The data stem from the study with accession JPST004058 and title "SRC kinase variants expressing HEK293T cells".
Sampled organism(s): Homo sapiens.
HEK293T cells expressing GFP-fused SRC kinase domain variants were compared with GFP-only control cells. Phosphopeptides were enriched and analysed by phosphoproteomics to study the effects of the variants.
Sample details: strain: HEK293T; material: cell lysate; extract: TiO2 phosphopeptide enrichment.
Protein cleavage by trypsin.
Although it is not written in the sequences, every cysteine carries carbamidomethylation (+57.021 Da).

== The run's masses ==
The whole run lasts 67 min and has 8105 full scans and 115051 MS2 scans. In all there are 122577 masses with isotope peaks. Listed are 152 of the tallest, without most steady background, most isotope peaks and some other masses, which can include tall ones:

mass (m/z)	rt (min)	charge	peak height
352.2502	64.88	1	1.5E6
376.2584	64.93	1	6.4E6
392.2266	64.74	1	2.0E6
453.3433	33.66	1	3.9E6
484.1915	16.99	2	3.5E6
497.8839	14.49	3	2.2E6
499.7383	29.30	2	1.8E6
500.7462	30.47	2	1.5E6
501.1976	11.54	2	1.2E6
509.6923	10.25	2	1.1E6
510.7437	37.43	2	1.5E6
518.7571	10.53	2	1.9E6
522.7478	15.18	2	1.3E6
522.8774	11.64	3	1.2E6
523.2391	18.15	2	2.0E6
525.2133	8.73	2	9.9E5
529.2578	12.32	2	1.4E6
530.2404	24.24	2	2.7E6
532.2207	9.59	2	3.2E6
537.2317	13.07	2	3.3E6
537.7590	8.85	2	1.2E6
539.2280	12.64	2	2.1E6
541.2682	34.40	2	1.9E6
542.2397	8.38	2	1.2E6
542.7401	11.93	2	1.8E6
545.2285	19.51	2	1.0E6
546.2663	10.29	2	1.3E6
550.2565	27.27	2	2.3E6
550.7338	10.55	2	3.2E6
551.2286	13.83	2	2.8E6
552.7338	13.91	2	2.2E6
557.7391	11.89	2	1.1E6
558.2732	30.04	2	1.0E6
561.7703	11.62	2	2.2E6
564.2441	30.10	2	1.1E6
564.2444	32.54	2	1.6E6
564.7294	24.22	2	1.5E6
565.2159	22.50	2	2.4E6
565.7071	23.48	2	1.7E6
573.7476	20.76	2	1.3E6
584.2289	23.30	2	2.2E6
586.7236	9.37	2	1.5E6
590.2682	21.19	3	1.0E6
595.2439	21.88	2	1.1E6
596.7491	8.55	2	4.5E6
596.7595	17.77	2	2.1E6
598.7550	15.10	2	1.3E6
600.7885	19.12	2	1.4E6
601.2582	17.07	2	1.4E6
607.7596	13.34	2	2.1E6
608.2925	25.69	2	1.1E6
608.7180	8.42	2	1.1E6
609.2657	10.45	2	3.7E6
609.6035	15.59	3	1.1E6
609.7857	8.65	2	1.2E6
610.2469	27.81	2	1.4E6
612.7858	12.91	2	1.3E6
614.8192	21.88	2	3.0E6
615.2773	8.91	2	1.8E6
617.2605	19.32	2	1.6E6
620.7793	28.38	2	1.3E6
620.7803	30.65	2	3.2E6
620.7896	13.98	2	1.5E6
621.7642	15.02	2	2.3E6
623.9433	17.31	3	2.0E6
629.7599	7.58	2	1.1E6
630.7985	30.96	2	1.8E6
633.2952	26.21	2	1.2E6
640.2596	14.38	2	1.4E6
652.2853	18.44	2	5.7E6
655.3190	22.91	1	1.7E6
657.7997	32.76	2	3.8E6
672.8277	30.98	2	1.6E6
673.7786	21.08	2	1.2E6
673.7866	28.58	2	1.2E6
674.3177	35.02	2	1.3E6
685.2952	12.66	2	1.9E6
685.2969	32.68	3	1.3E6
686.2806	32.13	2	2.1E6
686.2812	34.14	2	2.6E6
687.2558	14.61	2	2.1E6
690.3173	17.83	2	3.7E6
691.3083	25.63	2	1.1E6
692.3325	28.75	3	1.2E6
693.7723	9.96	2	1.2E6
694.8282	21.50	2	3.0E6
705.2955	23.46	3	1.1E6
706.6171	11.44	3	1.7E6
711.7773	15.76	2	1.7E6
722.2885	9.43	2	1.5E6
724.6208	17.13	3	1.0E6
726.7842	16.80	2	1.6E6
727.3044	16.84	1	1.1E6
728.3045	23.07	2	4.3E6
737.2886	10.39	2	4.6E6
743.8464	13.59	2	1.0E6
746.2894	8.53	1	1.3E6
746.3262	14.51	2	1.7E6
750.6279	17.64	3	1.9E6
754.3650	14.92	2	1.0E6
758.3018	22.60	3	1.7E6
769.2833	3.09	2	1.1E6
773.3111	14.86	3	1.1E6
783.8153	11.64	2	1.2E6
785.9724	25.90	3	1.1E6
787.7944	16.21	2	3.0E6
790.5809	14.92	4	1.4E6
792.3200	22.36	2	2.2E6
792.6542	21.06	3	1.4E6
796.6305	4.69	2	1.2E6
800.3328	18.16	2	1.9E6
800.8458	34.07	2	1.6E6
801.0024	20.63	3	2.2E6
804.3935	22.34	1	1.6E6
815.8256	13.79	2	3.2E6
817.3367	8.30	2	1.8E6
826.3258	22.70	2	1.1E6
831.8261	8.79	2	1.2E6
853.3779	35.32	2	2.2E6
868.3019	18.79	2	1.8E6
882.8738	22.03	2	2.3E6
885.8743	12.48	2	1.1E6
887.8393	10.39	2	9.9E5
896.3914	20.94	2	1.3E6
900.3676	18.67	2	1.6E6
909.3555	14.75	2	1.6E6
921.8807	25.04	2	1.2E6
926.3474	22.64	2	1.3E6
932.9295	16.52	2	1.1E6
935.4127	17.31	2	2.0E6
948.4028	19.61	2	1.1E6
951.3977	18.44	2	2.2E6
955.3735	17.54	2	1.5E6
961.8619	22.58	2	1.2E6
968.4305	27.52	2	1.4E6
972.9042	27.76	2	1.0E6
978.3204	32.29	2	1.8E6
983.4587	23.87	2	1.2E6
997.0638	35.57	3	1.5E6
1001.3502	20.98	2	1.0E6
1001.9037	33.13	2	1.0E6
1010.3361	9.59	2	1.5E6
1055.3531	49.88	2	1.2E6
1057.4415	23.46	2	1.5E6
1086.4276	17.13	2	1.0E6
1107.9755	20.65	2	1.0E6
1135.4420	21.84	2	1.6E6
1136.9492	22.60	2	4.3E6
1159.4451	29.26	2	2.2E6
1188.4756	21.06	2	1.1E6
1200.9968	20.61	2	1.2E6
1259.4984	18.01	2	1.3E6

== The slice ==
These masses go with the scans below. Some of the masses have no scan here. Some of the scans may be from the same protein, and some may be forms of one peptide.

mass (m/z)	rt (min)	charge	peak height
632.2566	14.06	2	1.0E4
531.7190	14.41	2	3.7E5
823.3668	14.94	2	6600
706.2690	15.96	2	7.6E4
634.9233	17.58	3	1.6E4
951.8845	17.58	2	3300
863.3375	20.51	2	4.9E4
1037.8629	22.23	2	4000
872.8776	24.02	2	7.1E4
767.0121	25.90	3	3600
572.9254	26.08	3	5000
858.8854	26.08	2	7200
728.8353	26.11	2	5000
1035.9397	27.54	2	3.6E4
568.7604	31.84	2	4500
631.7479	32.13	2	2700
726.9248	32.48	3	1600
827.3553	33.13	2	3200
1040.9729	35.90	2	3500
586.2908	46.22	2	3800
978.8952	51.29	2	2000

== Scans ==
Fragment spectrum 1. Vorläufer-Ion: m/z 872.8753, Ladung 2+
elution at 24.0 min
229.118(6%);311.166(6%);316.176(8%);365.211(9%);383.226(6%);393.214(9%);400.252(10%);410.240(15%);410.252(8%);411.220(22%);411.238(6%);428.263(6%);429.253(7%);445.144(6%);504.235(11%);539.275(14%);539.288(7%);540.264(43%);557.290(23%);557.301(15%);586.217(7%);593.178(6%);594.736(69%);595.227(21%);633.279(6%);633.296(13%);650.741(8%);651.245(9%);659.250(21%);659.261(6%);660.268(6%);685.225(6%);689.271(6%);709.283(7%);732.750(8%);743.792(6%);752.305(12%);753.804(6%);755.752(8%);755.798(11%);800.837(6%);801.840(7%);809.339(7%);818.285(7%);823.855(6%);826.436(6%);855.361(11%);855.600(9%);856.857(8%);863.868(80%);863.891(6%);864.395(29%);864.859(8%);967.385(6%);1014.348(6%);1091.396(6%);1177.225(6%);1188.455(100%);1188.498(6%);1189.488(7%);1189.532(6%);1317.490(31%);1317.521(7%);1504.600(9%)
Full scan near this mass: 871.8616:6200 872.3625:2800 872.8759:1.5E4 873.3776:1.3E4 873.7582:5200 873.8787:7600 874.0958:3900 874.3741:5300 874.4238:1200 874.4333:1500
First choice: QLSVEPY[+79.9663]SQEEAER (90%)
Protein: Zinc finger protein 593 (ZNF593, O00488)
Matched peaks: 504.235: y(4), 633.279: y(5), 1091.396: y(8), 1188.455: y(9), 594.736: y(9)(2+), 1317.490: y(10), 659.250: y(10)(2+), 752.305: y(12)(2+), 557.290: b(5), 586.217: y(9)-NH3(2+), 650.741: y(10)-NH3(2+), 743.792: y(12)-NH3(2+), 311.166: b(3)-H2O, 410.240: b(4)-H2O, 411.220: b(4)-NH3, 539.275: b(5)-H2O, 540.264: b(5)-NH3, 967.385: b(8)-NH3, 863.868: precursor-H2O(2+), 229.118: internal VE, 651.245: y(10)-NH3(2+) iso1

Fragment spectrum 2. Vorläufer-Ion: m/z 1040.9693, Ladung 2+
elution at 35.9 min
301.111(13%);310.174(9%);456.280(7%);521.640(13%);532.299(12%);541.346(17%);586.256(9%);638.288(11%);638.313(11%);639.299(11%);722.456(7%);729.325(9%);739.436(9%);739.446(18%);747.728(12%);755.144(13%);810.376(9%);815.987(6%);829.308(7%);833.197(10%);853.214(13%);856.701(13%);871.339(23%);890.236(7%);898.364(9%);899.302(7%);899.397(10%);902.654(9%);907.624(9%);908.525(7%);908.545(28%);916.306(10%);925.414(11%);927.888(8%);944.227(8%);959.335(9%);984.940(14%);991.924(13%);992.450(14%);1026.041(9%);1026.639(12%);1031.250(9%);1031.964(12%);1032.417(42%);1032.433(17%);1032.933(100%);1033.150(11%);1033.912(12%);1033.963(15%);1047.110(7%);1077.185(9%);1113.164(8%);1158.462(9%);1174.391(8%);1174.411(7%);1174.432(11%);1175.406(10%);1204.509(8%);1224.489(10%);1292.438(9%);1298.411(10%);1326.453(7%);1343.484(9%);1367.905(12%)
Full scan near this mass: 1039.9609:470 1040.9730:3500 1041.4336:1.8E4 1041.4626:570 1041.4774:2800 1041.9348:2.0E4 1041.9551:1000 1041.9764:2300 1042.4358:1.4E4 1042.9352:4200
First choice: WVNGEY[+79.9663]SEEPAPTPVLGR (75%); WVNGEYS[+79.9663]EEPAPTPVLGR (15%)
Too few site-determining ions to place the modification firmly.
Protein: Zinc finger protein castor homolog 1 (CASZ1, Q86V15)
Matched peaks for the first candidate: 541.346: y(5), 739.446: y(7), 586.256: b(5), 829.308: b(6), 916.306: b(7), 1174.411: b(9), 899.302: b(7)-NH3, 1031.964: precursor-H2O(2+), 1175.406: b(9) iso1

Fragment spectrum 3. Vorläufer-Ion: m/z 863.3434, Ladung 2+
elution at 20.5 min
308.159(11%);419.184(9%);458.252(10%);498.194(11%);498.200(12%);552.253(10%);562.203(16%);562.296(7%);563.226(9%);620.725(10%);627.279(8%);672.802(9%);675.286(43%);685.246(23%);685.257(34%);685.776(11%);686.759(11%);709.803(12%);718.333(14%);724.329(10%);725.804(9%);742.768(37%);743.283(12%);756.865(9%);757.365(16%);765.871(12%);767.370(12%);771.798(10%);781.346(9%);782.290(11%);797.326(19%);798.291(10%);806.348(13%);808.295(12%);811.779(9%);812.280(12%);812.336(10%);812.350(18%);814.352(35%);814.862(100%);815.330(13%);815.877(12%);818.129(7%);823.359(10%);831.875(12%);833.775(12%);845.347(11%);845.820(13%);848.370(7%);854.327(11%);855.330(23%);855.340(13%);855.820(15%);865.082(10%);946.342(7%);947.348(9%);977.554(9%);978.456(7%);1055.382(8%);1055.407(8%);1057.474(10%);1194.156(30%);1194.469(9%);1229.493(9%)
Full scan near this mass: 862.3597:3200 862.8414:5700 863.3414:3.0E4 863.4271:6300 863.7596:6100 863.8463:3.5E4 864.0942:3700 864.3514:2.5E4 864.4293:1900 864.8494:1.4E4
First choice: LQDEANY[+79.9663]HLY[+79.9663]GSR (95%)
Protein: Receptor-interacting serine/threonine-protein kinase 1 (RIPK1, Q13546)
Matched peaks: 562.203: y(4), 675.286: y(5), 812.350: y(6), 1055.382: y(7), 620.725: y(9)(2+), 685.257: y(10)(2+), 742.768: y(11)(2+), 798.291: y(12)-NH3(2+), 814.352: precursor-H3PO4(2+), 854.327: precursor-H2O(2+)

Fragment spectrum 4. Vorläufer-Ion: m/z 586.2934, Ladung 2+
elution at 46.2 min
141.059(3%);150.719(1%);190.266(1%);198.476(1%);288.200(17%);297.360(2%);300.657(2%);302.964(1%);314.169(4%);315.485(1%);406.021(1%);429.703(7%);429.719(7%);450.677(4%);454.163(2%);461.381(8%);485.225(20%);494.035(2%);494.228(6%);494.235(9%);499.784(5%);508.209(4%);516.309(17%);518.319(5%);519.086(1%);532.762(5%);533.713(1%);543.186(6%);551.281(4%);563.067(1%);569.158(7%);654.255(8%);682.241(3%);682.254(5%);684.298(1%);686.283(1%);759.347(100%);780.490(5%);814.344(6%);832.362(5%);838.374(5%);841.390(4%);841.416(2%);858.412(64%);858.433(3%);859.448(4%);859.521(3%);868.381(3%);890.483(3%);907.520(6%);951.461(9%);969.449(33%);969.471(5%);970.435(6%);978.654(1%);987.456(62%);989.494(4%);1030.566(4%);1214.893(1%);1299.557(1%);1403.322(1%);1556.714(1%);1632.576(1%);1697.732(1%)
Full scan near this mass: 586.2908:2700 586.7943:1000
First choice: ALEVY[+79.9663]DLIR (99%)
Protein: Cytosolic iron-sulfur assembly component 2A (CIAO2A, Q9H5X1)
Matched peaks: 288.200: y(2), 516.309: y(4), 759.347: y(5), 858.412: y(6), 429.703: y(6)(2+), 987.456: y(7), 494.228: y(7)(2+), 314.169: b(3), 841.390: y(6)-NH3, 969.449: y(7)-H2O, 970.435: y(7)-NH3, 485.225: y(7)-H2O(2+)

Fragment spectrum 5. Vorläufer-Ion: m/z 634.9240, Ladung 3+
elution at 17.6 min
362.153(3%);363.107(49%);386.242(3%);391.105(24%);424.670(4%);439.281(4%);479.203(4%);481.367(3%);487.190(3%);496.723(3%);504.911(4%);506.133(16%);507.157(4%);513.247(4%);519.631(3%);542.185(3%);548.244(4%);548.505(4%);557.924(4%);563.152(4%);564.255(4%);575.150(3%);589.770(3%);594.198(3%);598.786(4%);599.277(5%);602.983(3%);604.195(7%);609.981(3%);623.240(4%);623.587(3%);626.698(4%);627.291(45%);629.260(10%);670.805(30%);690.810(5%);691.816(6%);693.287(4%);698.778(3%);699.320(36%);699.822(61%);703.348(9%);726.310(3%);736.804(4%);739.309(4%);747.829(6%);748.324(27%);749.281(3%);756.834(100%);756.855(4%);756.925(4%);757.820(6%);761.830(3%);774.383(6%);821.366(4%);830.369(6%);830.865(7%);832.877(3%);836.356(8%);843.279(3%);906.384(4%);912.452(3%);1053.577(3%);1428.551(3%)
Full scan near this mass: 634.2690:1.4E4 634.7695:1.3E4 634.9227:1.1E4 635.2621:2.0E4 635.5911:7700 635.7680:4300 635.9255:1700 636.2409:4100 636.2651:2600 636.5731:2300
First choice: Y[+79.9663]FDGSGGNNHAVEHYR (99%)
Protein: Ubiquitin carboxyl-terminal hydrolase 5 (USP5, P45974)
Matched peaks: 703.348: y(5), 774.383: y(6), 513.247: y(8)(2+), 598.786: y(10)(2+), 627.291: y(11)(2+), 670.805: y(12)(2+), 699.320: y(13)(2+), 756.834: y(14)(2+), 830.369: y(15)(2+), 391.105: b(2), 506.133: b(3), 563.152: b(4), 589.770: y(10)-H2O(2+), 690.810: y(13)-NH3(2+), 747.829: y(14)-H2O(2+), 748.324: y(14)-NH3(2+), 821.366: y(15)-H2O(2+), 363.107: a(2), 699.822: y(13)(2+) iso1, 830.865: y(15)(2+) iso1

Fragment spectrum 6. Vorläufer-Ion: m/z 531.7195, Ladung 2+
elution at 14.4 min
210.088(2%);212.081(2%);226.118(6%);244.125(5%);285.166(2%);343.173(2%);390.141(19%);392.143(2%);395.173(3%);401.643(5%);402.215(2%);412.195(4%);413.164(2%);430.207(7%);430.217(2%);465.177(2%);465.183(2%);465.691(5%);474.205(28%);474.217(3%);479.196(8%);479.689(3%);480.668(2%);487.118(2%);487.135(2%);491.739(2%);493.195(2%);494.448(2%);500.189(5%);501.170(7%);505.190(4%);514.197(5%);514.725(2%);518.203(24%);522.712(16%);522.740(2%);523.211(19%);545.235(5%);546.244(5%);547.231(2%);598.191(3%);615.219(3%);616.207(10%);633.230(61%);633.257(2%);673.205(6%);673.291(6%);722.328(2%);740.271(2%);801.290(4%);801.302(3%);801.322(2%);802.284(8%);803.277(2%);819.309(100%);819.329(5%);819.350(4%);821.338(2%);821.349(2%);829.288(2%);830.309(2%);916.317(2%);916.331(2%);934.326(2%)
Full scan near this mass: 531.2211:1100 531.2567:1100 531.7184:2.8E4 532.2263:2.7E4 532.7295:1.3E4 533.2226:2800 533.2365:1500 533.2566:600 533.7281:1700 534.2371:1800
First choice: DKWDQY[+79.9663]K (99%)
Protein: Calcium homeostasis endoplasmic reticulum protein (CHERP, Q8IWX8)
Matched peaks: 390.141: y(2), 518.203: y(3), 633.230: y(4), 819.309: y(5), 474.205: y(6)(2+), 244.125: b(2), 430.207: b(3), 545.235: b(4), 673.291: b(5), 916.317: b(6), 500.189: y(3)-H2O, 501.170: y(3)-NH3, 615.219: y(4)-H2O, 616.207: y(4)-NH3, 801.302: y(5)-H2O, 802.284: y(5)-NH3, 401.643: y(5)-NH3(2+), 465.691: y(6)-NH3(2+), 226.118: b(2)-H2O, 412.195: b(3)-H2O, 402.215: a(3), 522.712: precursor-H2O(2+), 523.211: precursor-NH3(2+), 487.118: internal DQY[+79.9663], 673.205: internal WDQY[+79.9663]

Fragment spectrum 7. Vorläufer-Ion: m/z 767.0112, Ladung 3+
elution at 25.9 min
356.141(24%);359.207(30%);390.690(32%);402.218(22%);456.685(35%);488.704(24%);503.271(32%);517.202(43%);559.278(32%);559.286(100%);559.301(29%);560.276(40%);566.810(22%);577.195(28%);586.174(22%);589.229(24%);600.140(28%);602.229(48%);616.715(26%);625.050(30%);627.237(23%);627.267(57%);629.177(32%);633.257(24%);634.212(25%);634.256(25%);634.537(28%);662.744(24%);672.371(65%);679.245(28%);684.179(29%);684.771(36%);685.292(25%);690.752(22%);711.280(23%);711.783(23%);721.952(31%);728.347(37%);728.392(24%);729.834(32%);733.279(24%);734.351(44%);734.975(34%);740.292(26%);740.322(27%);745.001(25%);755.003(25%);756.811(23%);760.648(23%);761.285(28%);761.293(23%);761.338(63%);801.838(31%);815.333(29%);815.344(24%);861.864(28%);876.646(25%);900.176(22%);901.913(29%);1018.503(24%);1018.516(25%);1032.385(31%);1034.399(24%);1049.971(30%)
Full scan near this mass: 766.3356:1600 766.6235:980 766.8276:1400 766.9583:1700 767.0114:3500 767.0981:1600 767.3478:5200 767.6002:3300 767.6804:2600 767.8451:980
First choice: AEEGGRQSGES[+79.9663]LSSTALGTPER (50%); AEEGGRQS[+79.9663]GESLSSTALGTPER (30%)
Too few site-determining ions to place the modification firmly.
Protein: Transcription factor SOX-5 (SOX5, P35711), if the peptide is right
Matched peaks for the first candidate: 559.286: y(5), 672.371: y(6), 1018.516: y(10), 1049.971: y(20)(2+), 728.347: b(7), 684.771: b(13)(2+), 729.834: b(15)-H3PO4(2+), 861.864: b(17)-H2O(2+), 734.351: precursor-H3PO4(3+), 761.338: precursor-NH3(3+)

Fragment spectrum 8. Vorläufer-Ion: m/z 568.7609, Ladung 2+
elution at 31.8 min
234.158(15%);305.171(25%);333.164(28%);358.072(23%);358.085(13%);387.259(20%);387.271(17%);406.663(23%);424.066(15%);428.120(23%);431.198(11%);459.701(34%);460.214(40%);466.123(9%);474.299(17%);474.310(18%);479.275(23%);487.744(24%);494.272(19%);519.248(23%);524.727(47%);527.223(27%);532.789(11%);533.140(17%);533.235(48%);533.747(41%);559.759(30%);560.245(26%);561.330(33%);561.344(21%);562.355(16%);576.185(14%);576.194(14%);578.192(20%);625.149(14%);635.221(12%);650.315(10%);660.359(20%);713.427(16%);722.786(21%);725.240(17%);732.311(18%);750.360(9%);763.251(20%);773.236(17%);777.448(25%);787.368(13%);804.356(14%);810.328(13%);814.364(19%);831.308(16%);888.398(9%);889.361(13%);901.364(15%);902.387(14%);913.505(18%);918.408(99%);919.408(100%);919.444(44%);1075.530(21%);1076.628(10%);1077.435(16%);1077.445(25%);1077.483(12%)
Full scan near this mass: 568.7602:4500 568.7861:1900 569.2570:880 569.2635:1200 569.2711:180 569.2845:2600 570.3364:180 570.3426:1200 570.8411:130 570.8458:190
First choice: AFNY[+79.9663]SSVLR (99%)
Protein: Zinc finger protein 845 (ZNF845, Q96IR2)
Matched peaks: 387.271: y(3), 474.299: y(4), 561.330: y(5), 804.356: y(6), 918.408: y(7), 459.701: y(7)(2+), 533.235: y(8)(2+), 576.185: b(4), 901.364: y(7)-NH3, 524.727: y(8)-NH3(2+), 831.308: b(7)-H2O, 559.759: precursor-H2O(2+), 560.245: precursor-NH3(2+), 919.408: y(7) iso1

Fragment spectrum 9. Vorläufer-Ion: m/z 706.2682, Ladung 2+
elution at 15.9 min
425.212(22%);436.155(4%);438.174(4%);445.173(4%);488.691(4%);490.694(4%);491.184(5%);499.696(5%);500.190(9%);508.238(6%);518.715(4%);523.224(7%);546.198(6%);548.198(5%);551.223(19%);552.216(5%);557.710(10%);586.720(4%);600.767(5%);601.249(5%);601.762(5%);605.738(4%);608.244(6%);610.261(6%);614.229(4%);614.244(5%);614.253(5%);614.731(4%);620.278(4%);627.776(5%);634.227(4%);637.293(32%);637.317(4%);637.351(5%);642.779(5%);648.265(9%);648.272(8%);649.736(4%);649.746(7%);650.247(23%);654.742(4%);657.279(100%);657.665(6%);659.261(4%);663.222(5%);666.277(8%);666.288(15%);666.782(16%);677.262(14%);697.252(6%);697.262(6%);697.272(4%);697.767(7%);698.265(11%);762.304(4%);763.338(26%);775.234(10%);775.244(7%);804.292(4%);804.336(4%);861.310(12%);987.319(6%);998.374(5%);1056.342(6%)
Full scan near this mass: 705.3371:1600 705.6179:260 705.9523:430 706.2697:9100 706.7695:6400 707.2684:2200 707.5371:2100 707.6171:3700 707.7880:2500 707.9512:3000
First choice: [+42.0106]-AAGGDHGS[+79.9663]PDSYR (99%)
Protein: Adenylosuccinate lyase (ADSL, P30566)
Matched peaks: 425.212: y(3), 637.293: y(5), 804.292: y(6), 861.310: y(7), 998.374: y(8), 499.696: y(8)(2+), 614.229: y(11)(2+), 649.746: y(12)(2+), 551.223: b(6), 608.244: b(7), 775.244: b(8), 987.319: b(10), 523.224: y(4)-NH3, 620.278: y(5)-NH3, 763.338: y(7)-H3PO4, 490.694: y(8)-H2O(2+), 491.184: y(8)-NH3(2+), 548.198: y(9)-H2O(2+), 600.767: y(12)-H3PO4(2+), 677.262: b(8)-H3PO4, 445.173: b(10)-H3PO4(2+), 1056.342: b(11)-H2O, 488.691: b(11)-H3PO4(2+), 657.279: precursor-H3PO4(2+), 697.262: precursor-H2O(2+), 697.767: precursor-NH3(2+), 614.731: y(11)(2+) iso1, 698.265: precursor-NH3(2+) iso1

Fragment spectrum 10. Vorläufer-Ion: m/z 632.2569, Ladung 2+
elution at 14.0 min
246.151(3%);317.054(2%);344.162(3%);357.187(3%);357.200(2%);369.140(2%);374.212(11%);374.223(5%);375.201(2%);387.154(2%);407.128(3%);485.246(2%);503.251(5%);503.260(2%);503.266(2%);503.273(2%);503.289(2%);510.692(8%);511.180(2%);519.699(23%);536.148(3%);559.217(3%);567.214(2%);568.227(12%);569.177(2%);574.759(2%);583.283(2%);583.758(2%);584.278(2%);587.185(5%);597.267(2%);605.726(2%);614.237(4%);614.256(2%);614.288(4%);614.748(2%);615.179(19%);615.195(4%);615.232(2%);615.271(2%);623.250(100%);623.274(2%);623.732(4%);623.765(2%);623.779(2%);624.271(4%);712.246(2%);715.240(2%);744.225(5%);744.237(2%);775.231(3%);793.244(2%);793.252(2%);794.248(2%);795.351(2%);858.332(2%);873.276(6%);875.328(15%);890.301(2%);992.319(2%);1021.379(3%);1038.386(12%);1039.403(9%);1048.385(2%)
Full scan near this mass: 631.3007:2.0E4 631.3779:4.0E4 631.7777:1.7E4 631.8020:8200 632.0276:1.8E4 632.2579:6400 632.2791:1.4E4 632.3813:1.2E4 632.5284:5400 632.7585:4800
First choice: QPYY[+79.9663]EEQAR (98%)
Protein: Transcription factor SOX-5 (SOX5, P35711) (or a close relative)
Matched peaks: 374.212: y(3), 503.260: y(4), 875.328: y(6), 1038.386: y(7), 519.699: y(7)(2+), 568.227: y(8)(2+), 890.301: b(6), 357.187: y(3)-NH3, 485.246: y(4)-H2O, 614.288: y(5)-H2O, 615.271: y(5)-NH3, 1021.379: y(7)-NH3, 510.692: y(7)-H2O(2+), 511.180: y(7)-NH3(2+), 559.217: y(8)-H2O(2+), 615.179: b(4)-NH3, 744.225: b(5)-NH3, 873.276: b(6)-NH3, 623.250: precursor-H2O(2+), 623.732: precursor-NH3(2+)

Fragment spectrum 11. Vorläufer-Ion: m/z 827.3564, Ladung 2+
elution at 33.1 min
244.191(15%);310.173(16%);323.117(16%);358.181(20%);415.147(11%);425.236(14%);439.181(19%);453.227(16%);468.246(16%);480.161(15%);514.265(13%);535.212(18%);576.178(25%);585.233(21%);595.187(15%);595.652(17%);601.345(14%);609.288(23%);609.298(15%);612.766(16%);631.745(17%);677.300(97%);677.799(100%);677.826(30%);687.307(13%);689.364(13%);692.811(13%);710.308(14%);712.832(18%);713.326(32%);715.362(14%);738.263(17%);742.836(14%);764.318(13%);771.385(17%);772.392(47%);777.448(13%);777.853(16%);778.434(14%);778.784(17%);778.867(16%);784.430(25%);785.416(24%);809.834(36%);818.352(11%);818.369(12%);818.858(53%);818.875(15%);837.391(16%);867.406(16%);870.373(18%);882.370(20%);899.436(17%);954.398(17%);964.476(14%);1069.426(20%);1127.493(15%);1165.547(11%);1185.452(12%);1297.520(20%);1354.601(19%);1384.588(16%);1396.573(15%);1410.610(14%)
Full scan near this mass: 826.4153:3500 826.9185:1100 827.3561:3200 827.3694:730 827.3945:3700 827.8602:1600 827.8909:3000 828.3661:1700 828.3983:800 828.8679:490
First choice: QDILDDSGY[+79.9663]VSAYK (75%); QDILDDS[+79.9663]GYVSAYK (10%)
Too few site-determining ions to place the modification firmly.
Protein: Tubulin polymerization-promoting protein family member 3 (TPPP3, Q9BW30)
Matched peaks for the first candidate: 310.173: y(2), 468.246: y(4), 954.398: y(8), 1069.426: y(9), 535.212: y(9)(2+), 1297.520: y(11), 1410.610: y(12), 453.227: b(4)-NH3, 818.352: precursor-H2O(2+), 818.858: precursor-NH3(2+)

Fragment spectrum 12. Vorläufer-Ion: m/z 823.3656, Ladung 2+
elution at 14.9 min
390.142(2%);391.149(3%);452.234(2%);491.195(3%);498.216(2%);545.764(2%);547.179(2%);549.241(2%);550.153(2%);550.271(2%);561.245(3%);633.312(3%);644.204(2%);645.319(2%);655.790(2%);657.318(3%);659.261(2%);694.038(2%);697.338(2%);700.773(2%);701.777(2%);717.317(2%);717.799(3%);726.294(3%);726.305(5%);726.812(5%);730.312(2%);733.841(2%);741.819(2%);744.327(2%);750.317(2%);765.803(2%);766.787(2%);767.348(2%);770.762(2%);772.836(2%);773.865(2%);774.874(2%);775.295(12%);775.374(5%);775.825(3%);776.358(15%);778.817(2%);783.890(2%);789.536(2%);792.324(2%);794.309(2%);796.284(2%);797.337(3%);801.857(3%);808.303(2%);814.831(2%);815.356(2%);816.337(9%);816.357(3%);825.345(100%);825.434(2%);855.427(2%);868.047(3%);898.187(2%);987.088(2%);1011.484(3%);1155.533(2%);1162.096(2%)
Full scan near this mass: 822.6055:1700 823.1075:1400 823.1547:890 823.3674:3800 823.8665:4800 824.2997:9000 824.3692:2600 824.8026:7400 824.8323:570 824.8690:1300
First choice: not identified

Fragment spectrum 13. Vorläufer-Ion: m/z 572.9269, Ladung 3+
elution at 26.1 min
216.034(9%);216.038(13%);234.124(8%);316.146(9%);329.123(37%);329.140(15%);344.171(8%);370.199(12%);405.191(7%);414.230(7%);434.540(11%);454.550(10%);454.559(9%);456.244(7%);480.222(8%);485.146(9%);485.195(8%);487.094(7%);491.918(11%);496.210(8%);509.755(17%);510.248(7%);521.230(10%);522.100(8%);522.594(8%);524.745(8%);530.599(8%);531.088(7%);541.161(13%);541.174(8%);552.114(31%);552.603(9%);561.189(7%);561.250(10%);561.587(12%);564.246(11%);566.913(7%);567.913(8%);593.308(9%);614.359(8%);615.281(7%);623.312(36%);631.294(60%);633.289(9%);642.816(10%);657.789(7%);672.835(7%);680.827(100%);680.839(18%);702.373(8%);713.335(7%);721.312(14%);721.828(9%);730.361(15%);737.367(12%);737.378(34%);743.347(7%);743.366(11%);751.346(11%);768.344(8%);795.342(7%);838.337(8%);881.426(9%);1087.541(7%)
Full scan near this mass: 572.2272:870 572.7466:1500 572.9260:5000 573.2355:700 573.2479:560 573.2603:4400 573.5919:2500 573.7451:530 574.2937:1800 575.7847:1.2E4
First choice: Y[+79.9663]LDNIHLHPEEEK (99%)
Protein: UBX domain-containing protein 6 (UBXN6, Q9BZV1)
Matched peaks: 405.191: y(3), 631.294: y(5), 316.146: y(5)(2+), 768.344: y(6), 881.426: y(7), 509.755: y(8)(2+), 623.312: y(10)(2+), 680.827: y(11)(2+), 737.367: y(12)(2+), 491.918: y(12)(3+), 721.312: b(11)(2+), 216.038: a(1), 329.123: a(2), 566.913: precursor-H2O(3+), 456.244: internal LDNI, 480.222: internal DNIH

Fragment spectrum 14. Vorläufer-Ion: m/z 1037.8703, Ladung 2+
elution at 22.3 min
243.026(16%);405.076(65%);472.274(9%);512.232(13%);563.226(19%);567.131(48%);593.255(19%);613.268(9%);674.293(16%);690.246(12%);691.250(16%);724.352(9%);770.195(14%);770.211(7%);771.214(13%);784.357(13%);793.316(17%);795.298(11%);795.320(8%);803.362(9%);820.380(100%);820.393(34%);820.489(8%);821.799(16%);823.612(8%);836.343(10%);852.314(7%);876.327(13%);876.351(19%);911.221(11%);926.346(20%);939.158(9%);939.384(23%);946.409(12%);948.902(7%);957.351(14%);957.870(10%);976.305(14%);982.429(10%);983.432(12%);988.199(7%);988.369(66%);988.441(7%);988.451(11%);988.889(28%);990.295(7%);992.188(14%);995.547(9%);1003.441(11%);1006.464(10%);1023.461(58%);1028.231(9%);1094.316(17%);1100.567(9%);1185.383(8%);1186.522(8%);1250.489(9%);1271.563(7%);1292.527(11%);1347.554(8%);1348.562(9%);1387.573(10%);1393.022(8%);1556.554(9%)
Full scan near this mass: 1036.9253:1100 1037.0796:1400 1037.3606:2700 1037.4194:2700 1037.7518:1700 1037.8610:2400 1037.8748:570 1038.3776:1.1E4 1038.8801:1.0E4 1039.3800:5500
First choice: not identified

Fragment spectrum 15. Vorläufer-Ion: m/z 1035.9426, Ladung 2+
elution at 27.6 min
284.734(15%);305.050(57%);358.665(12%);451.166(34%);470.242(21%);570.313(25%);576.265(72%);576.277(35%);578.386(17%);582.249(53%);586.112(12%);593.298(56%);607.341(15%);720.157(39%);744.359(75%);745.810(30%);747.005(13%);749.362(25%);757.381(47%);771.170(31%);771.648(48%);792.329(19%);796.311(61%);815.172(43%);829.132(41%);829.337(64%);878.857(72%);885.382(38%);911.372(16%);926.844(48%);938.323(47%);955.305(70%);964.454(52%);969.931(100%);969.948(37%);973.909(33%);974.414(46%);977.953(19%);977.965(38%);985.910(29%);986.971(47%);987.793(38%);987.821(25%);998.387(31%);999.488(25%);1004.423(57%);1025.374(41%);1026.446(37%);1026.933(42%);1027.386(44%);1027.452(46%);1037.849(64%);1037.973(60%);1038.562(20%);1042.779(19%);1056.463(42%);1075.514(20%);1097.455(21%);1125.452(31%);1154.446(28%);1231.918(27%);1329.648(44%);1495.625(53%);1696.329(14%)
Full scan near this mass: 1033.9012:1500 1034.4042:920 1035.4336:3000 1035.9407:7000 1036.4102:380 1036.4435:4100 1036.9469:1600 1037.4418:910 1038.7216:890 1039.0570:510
First choice: QLLCTNEDVSS[+79.9663]PASADQR (70%); QLLCTNEDVS[+79.9663]SPASADQR (15%)
Too few site-determining ions to place the modification firmly.
Protein: Sideroflexin-4 (SFXN4, Q6P4A7)
Matched peaks for the first candidate: 576.277: y(5), 744.359: y(7), 911.372: y(8), 998.387: y(9), 1097.455: y(10), 974.414: b(8), 1495.625: b(13), 999.488: y(10)-H3PO4, 1056.463: b(9)-NH3, 986.971: precursor-H3PO4(2+), 1026.933: precursor-H2O(2+)

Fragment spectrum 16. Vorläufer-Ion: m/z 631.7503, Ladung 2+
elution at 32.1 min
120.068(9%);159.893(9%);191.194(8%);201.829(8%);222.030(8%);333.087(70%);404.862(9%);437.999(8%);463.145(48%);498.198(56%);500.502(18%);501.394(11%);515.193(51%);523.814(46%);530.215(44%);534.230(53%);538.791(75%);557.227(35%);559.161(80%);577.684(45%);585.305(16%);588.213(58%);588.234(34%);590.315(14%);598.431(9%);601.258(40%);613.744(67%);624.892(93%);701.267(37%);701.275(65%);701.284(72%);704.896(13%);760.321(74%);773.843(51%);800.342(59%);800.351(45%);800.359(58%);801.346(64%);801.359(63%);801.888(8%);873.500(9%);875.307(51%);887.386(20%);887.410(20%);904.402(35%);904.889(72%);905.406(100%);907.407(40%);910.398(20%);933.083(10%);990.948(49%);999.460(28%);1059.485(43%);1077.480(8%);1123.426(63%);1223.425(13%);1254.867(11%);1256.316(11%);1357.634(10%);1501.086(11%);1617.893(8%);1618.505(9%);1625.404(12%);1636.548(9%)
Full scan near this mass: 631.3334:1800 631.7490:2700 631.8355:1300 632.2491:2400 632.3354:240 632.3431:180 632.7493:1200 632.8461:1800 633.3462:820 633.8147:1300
First choice: MDESVWRPY[+79.9663] (90%)
Protein: Runt-related transcription factor 2 (RUNX2, Q13950)
Matched peaks: 701.284: y(4), 800.351: y(5), 887.386: y(6), 463.145: b(4), 904.402: b(7), 557.227: y(8)-H2O(2+)

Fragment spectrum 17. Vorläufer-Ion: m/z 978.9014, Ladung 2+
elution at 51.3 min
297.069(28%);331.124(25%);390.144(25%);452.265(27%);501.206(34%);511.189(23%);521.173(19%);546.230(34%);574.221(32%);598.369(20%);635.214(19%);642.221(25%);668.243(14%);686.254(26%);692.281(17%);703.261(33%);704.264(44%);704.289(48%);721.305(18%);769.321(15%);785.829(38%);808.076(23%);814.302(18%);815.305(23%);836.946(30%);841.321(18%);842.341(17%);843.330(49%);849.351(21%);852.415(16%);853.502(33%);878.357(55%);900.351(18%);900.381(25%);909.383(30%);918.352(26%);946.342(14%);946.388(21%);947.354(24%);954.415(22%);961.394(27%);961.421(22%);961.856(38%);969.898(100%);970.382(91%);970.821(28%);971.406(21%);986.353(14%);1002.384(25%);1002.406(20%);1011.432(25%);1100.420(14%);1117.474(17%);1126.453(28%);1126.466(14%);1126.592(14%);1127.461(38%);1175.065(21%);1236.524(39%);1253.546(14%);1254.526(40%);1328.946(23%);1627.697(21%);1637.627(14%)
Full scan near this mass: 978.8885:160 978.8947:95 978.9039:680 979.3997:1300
First choice: NSEGWEQN[+0.9840]GLY[+79.9663]EFFR (60%)
Protein: Calcium homeostasis endoplasmic reticulum protein (CHERP, Q8IWX8), if the peptide is right
Matched peaks: 841.321: y(5), 954.415: y(6), 1011.432: y(7), 1126.466: y(8), 1254.526: y(9), 692.281: y(10)(2+), 878.357: y(13)(2+), 331.124: b(3), 574.221: b(5), 703.261: b(6), 946.342: b(8), 1236.524: y(9)-H2O, 686.254: b(6)-NH3, 814.302: b(7)-NH3, 986.353: b(9)-NH3, 546.230: a(5), 918.352: a(8), 969.898: precursor-H2O(2+), 970.382: precursor-NH3(2+), 501.206: internal GWEQ

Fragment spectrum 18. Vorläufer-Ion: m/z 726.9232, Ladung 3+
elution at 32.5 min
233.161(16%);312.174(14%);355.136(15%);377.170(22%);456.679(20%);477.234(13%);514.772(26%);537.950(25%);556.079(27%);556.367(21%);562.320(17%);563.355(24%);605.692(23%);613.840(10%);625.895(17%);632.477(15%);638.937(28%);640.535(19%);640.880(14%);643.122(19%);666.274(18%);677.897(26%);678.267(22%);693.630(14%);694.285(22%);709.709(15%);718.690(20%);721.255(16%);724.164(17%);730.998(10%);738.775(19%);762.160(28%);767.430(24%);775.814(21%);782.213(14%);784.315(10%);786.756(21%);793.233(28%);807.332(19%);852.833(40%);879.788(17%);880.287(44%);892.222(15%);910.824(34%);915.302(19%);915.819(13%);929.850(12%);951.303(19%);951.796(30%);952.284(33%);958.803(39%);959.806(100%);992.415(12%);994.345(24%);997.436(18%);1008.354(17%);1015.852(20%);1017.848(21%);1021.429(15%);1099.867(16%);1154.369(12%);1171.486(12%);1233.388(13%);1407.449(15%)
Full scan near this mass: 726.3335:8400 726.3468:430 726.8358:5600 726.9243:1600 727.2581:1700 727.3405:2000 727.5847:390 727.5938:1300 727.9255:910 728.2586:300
First choice: unknown

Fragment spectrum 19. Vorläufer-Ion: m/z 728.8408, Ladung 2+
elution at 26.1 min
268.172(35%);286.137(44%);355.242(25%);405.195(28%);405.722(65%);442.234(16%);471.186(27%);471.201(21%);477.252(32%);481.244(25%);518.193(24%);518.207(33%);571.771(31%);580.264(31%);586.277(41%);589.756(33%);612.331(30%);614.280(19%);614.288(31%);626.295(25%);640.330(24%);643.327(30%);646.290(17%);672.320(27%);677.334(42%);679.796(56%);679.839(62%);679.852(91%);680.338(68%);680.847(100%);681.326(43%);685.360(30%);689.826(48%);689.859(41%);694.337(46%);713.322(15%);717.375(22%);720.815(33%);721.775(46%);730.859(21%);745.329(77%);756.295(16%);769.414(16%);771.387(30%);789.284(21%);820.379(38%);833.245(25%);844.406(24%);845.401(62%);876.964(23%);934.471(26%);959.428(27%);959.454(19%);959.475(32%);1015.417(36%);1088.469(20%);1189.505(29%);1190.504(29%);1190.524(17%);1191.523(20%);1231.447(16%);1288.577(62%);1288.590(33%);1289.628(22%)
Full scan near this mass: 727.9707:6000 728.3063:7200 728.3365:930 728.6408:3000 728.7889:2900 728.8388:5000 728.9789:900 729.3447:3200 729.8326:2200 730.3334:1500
First choice: PAVTEDVNIY[+79.9663]QK (99%)
Protein: Zinc finger protein castor homolog 1 (CASZ1, Q86V15)
Matched peaks: 518.207: y(3), 745.329: y(5), 844.406: y(6), 959.428: y(7), 1088.469: y(8), 1189.505: y(9), 1288.577: y(10), 471.201: y(7)-H2O(2+), 694.337: b(7)-H2O, 679.852: precursor-H3PO4(2+), 1190.504: y(9) iso1

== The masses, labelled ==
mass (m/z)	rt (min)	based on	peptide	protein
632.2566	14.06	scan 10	QPYY[+79.9663]EEQAR	SOX5 (or a close relative)
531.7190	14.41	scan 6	DKWDQY[+79.9663]K	CHERP
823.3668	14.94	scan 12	unknown	-
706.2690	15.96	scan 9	[+42.0106]-AAGGDHGS[+79.9663]PDSYR	ADSL
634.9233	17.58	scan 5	Y[+79.9663]FDGSGGNNHAVEHYR	USP5
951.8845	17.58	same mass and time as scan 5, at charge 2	Y[+79.9663]FDGSGGNNHAVEHYR	USP5
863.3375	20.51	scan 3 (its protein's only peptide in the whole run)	LQDEANY[+79.9663]HLY[+79.9663]GSR	RIPK1 (rests on one peptide)
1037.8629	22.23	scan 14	unknown	-
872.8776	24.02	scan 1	QLSVEPY[+79.9663]SQEEAER	ZNF593
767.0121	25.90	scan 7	AEEGGRQSGES[+79.9663]LSSTALGTPER (uncertain)	SOX5, if the peptide is right
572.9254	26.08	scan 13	Y[+79.9663]LDNIHLHPEEEK	UBXN6
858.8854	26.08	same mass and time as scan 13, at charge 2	Y[+79.9663]LDNIHLHPEEEK	UBXN6
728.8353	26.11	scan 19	PAVTEDVNIY[+79.9663]QK	CASZ1
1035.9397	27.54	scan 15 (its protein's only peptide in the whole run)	QLLCTNEDVSS[+79.9663]PASADQR (site uncertain)	SFXN4 (rests on one peptide)
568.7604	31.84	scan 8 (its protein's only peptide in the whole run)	AFNY[+79.9663]SSVLR	ZNF845 (rests on one peptide)
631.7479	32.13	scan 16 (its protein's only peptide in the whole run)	MDESVWRPY[+79.9663]	RUNX2 (rests on one peptide)
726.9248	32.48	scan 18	unknown	-
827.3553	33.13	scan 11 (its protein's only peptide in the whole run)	QDILDDSGY[+79.9663]VSAYK (site uncertain)	TPPP3 (rests on one peptide)
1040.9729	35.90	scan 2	WVNGEY[+79.9663]SEEPAPTPVLGR (site uncertain)	CASZ1
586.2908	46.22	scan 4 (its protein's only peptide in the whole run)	ALEVY[+79.9663]DLIR	CIAO2A (rests on one peptide)
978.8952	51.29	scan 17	NSEGWEQN[+0.9840]GLY[+79.9663]EFFR (uncertain)	CHERP, if the peptide is right

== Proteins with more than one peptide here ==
- Scans 2 and 19: 2 peptides of Zinc finger protein castor homolog 1 (CASZ1, Q86V15). These scans cover residues 91-108 and 455-466 of its 1759 residues.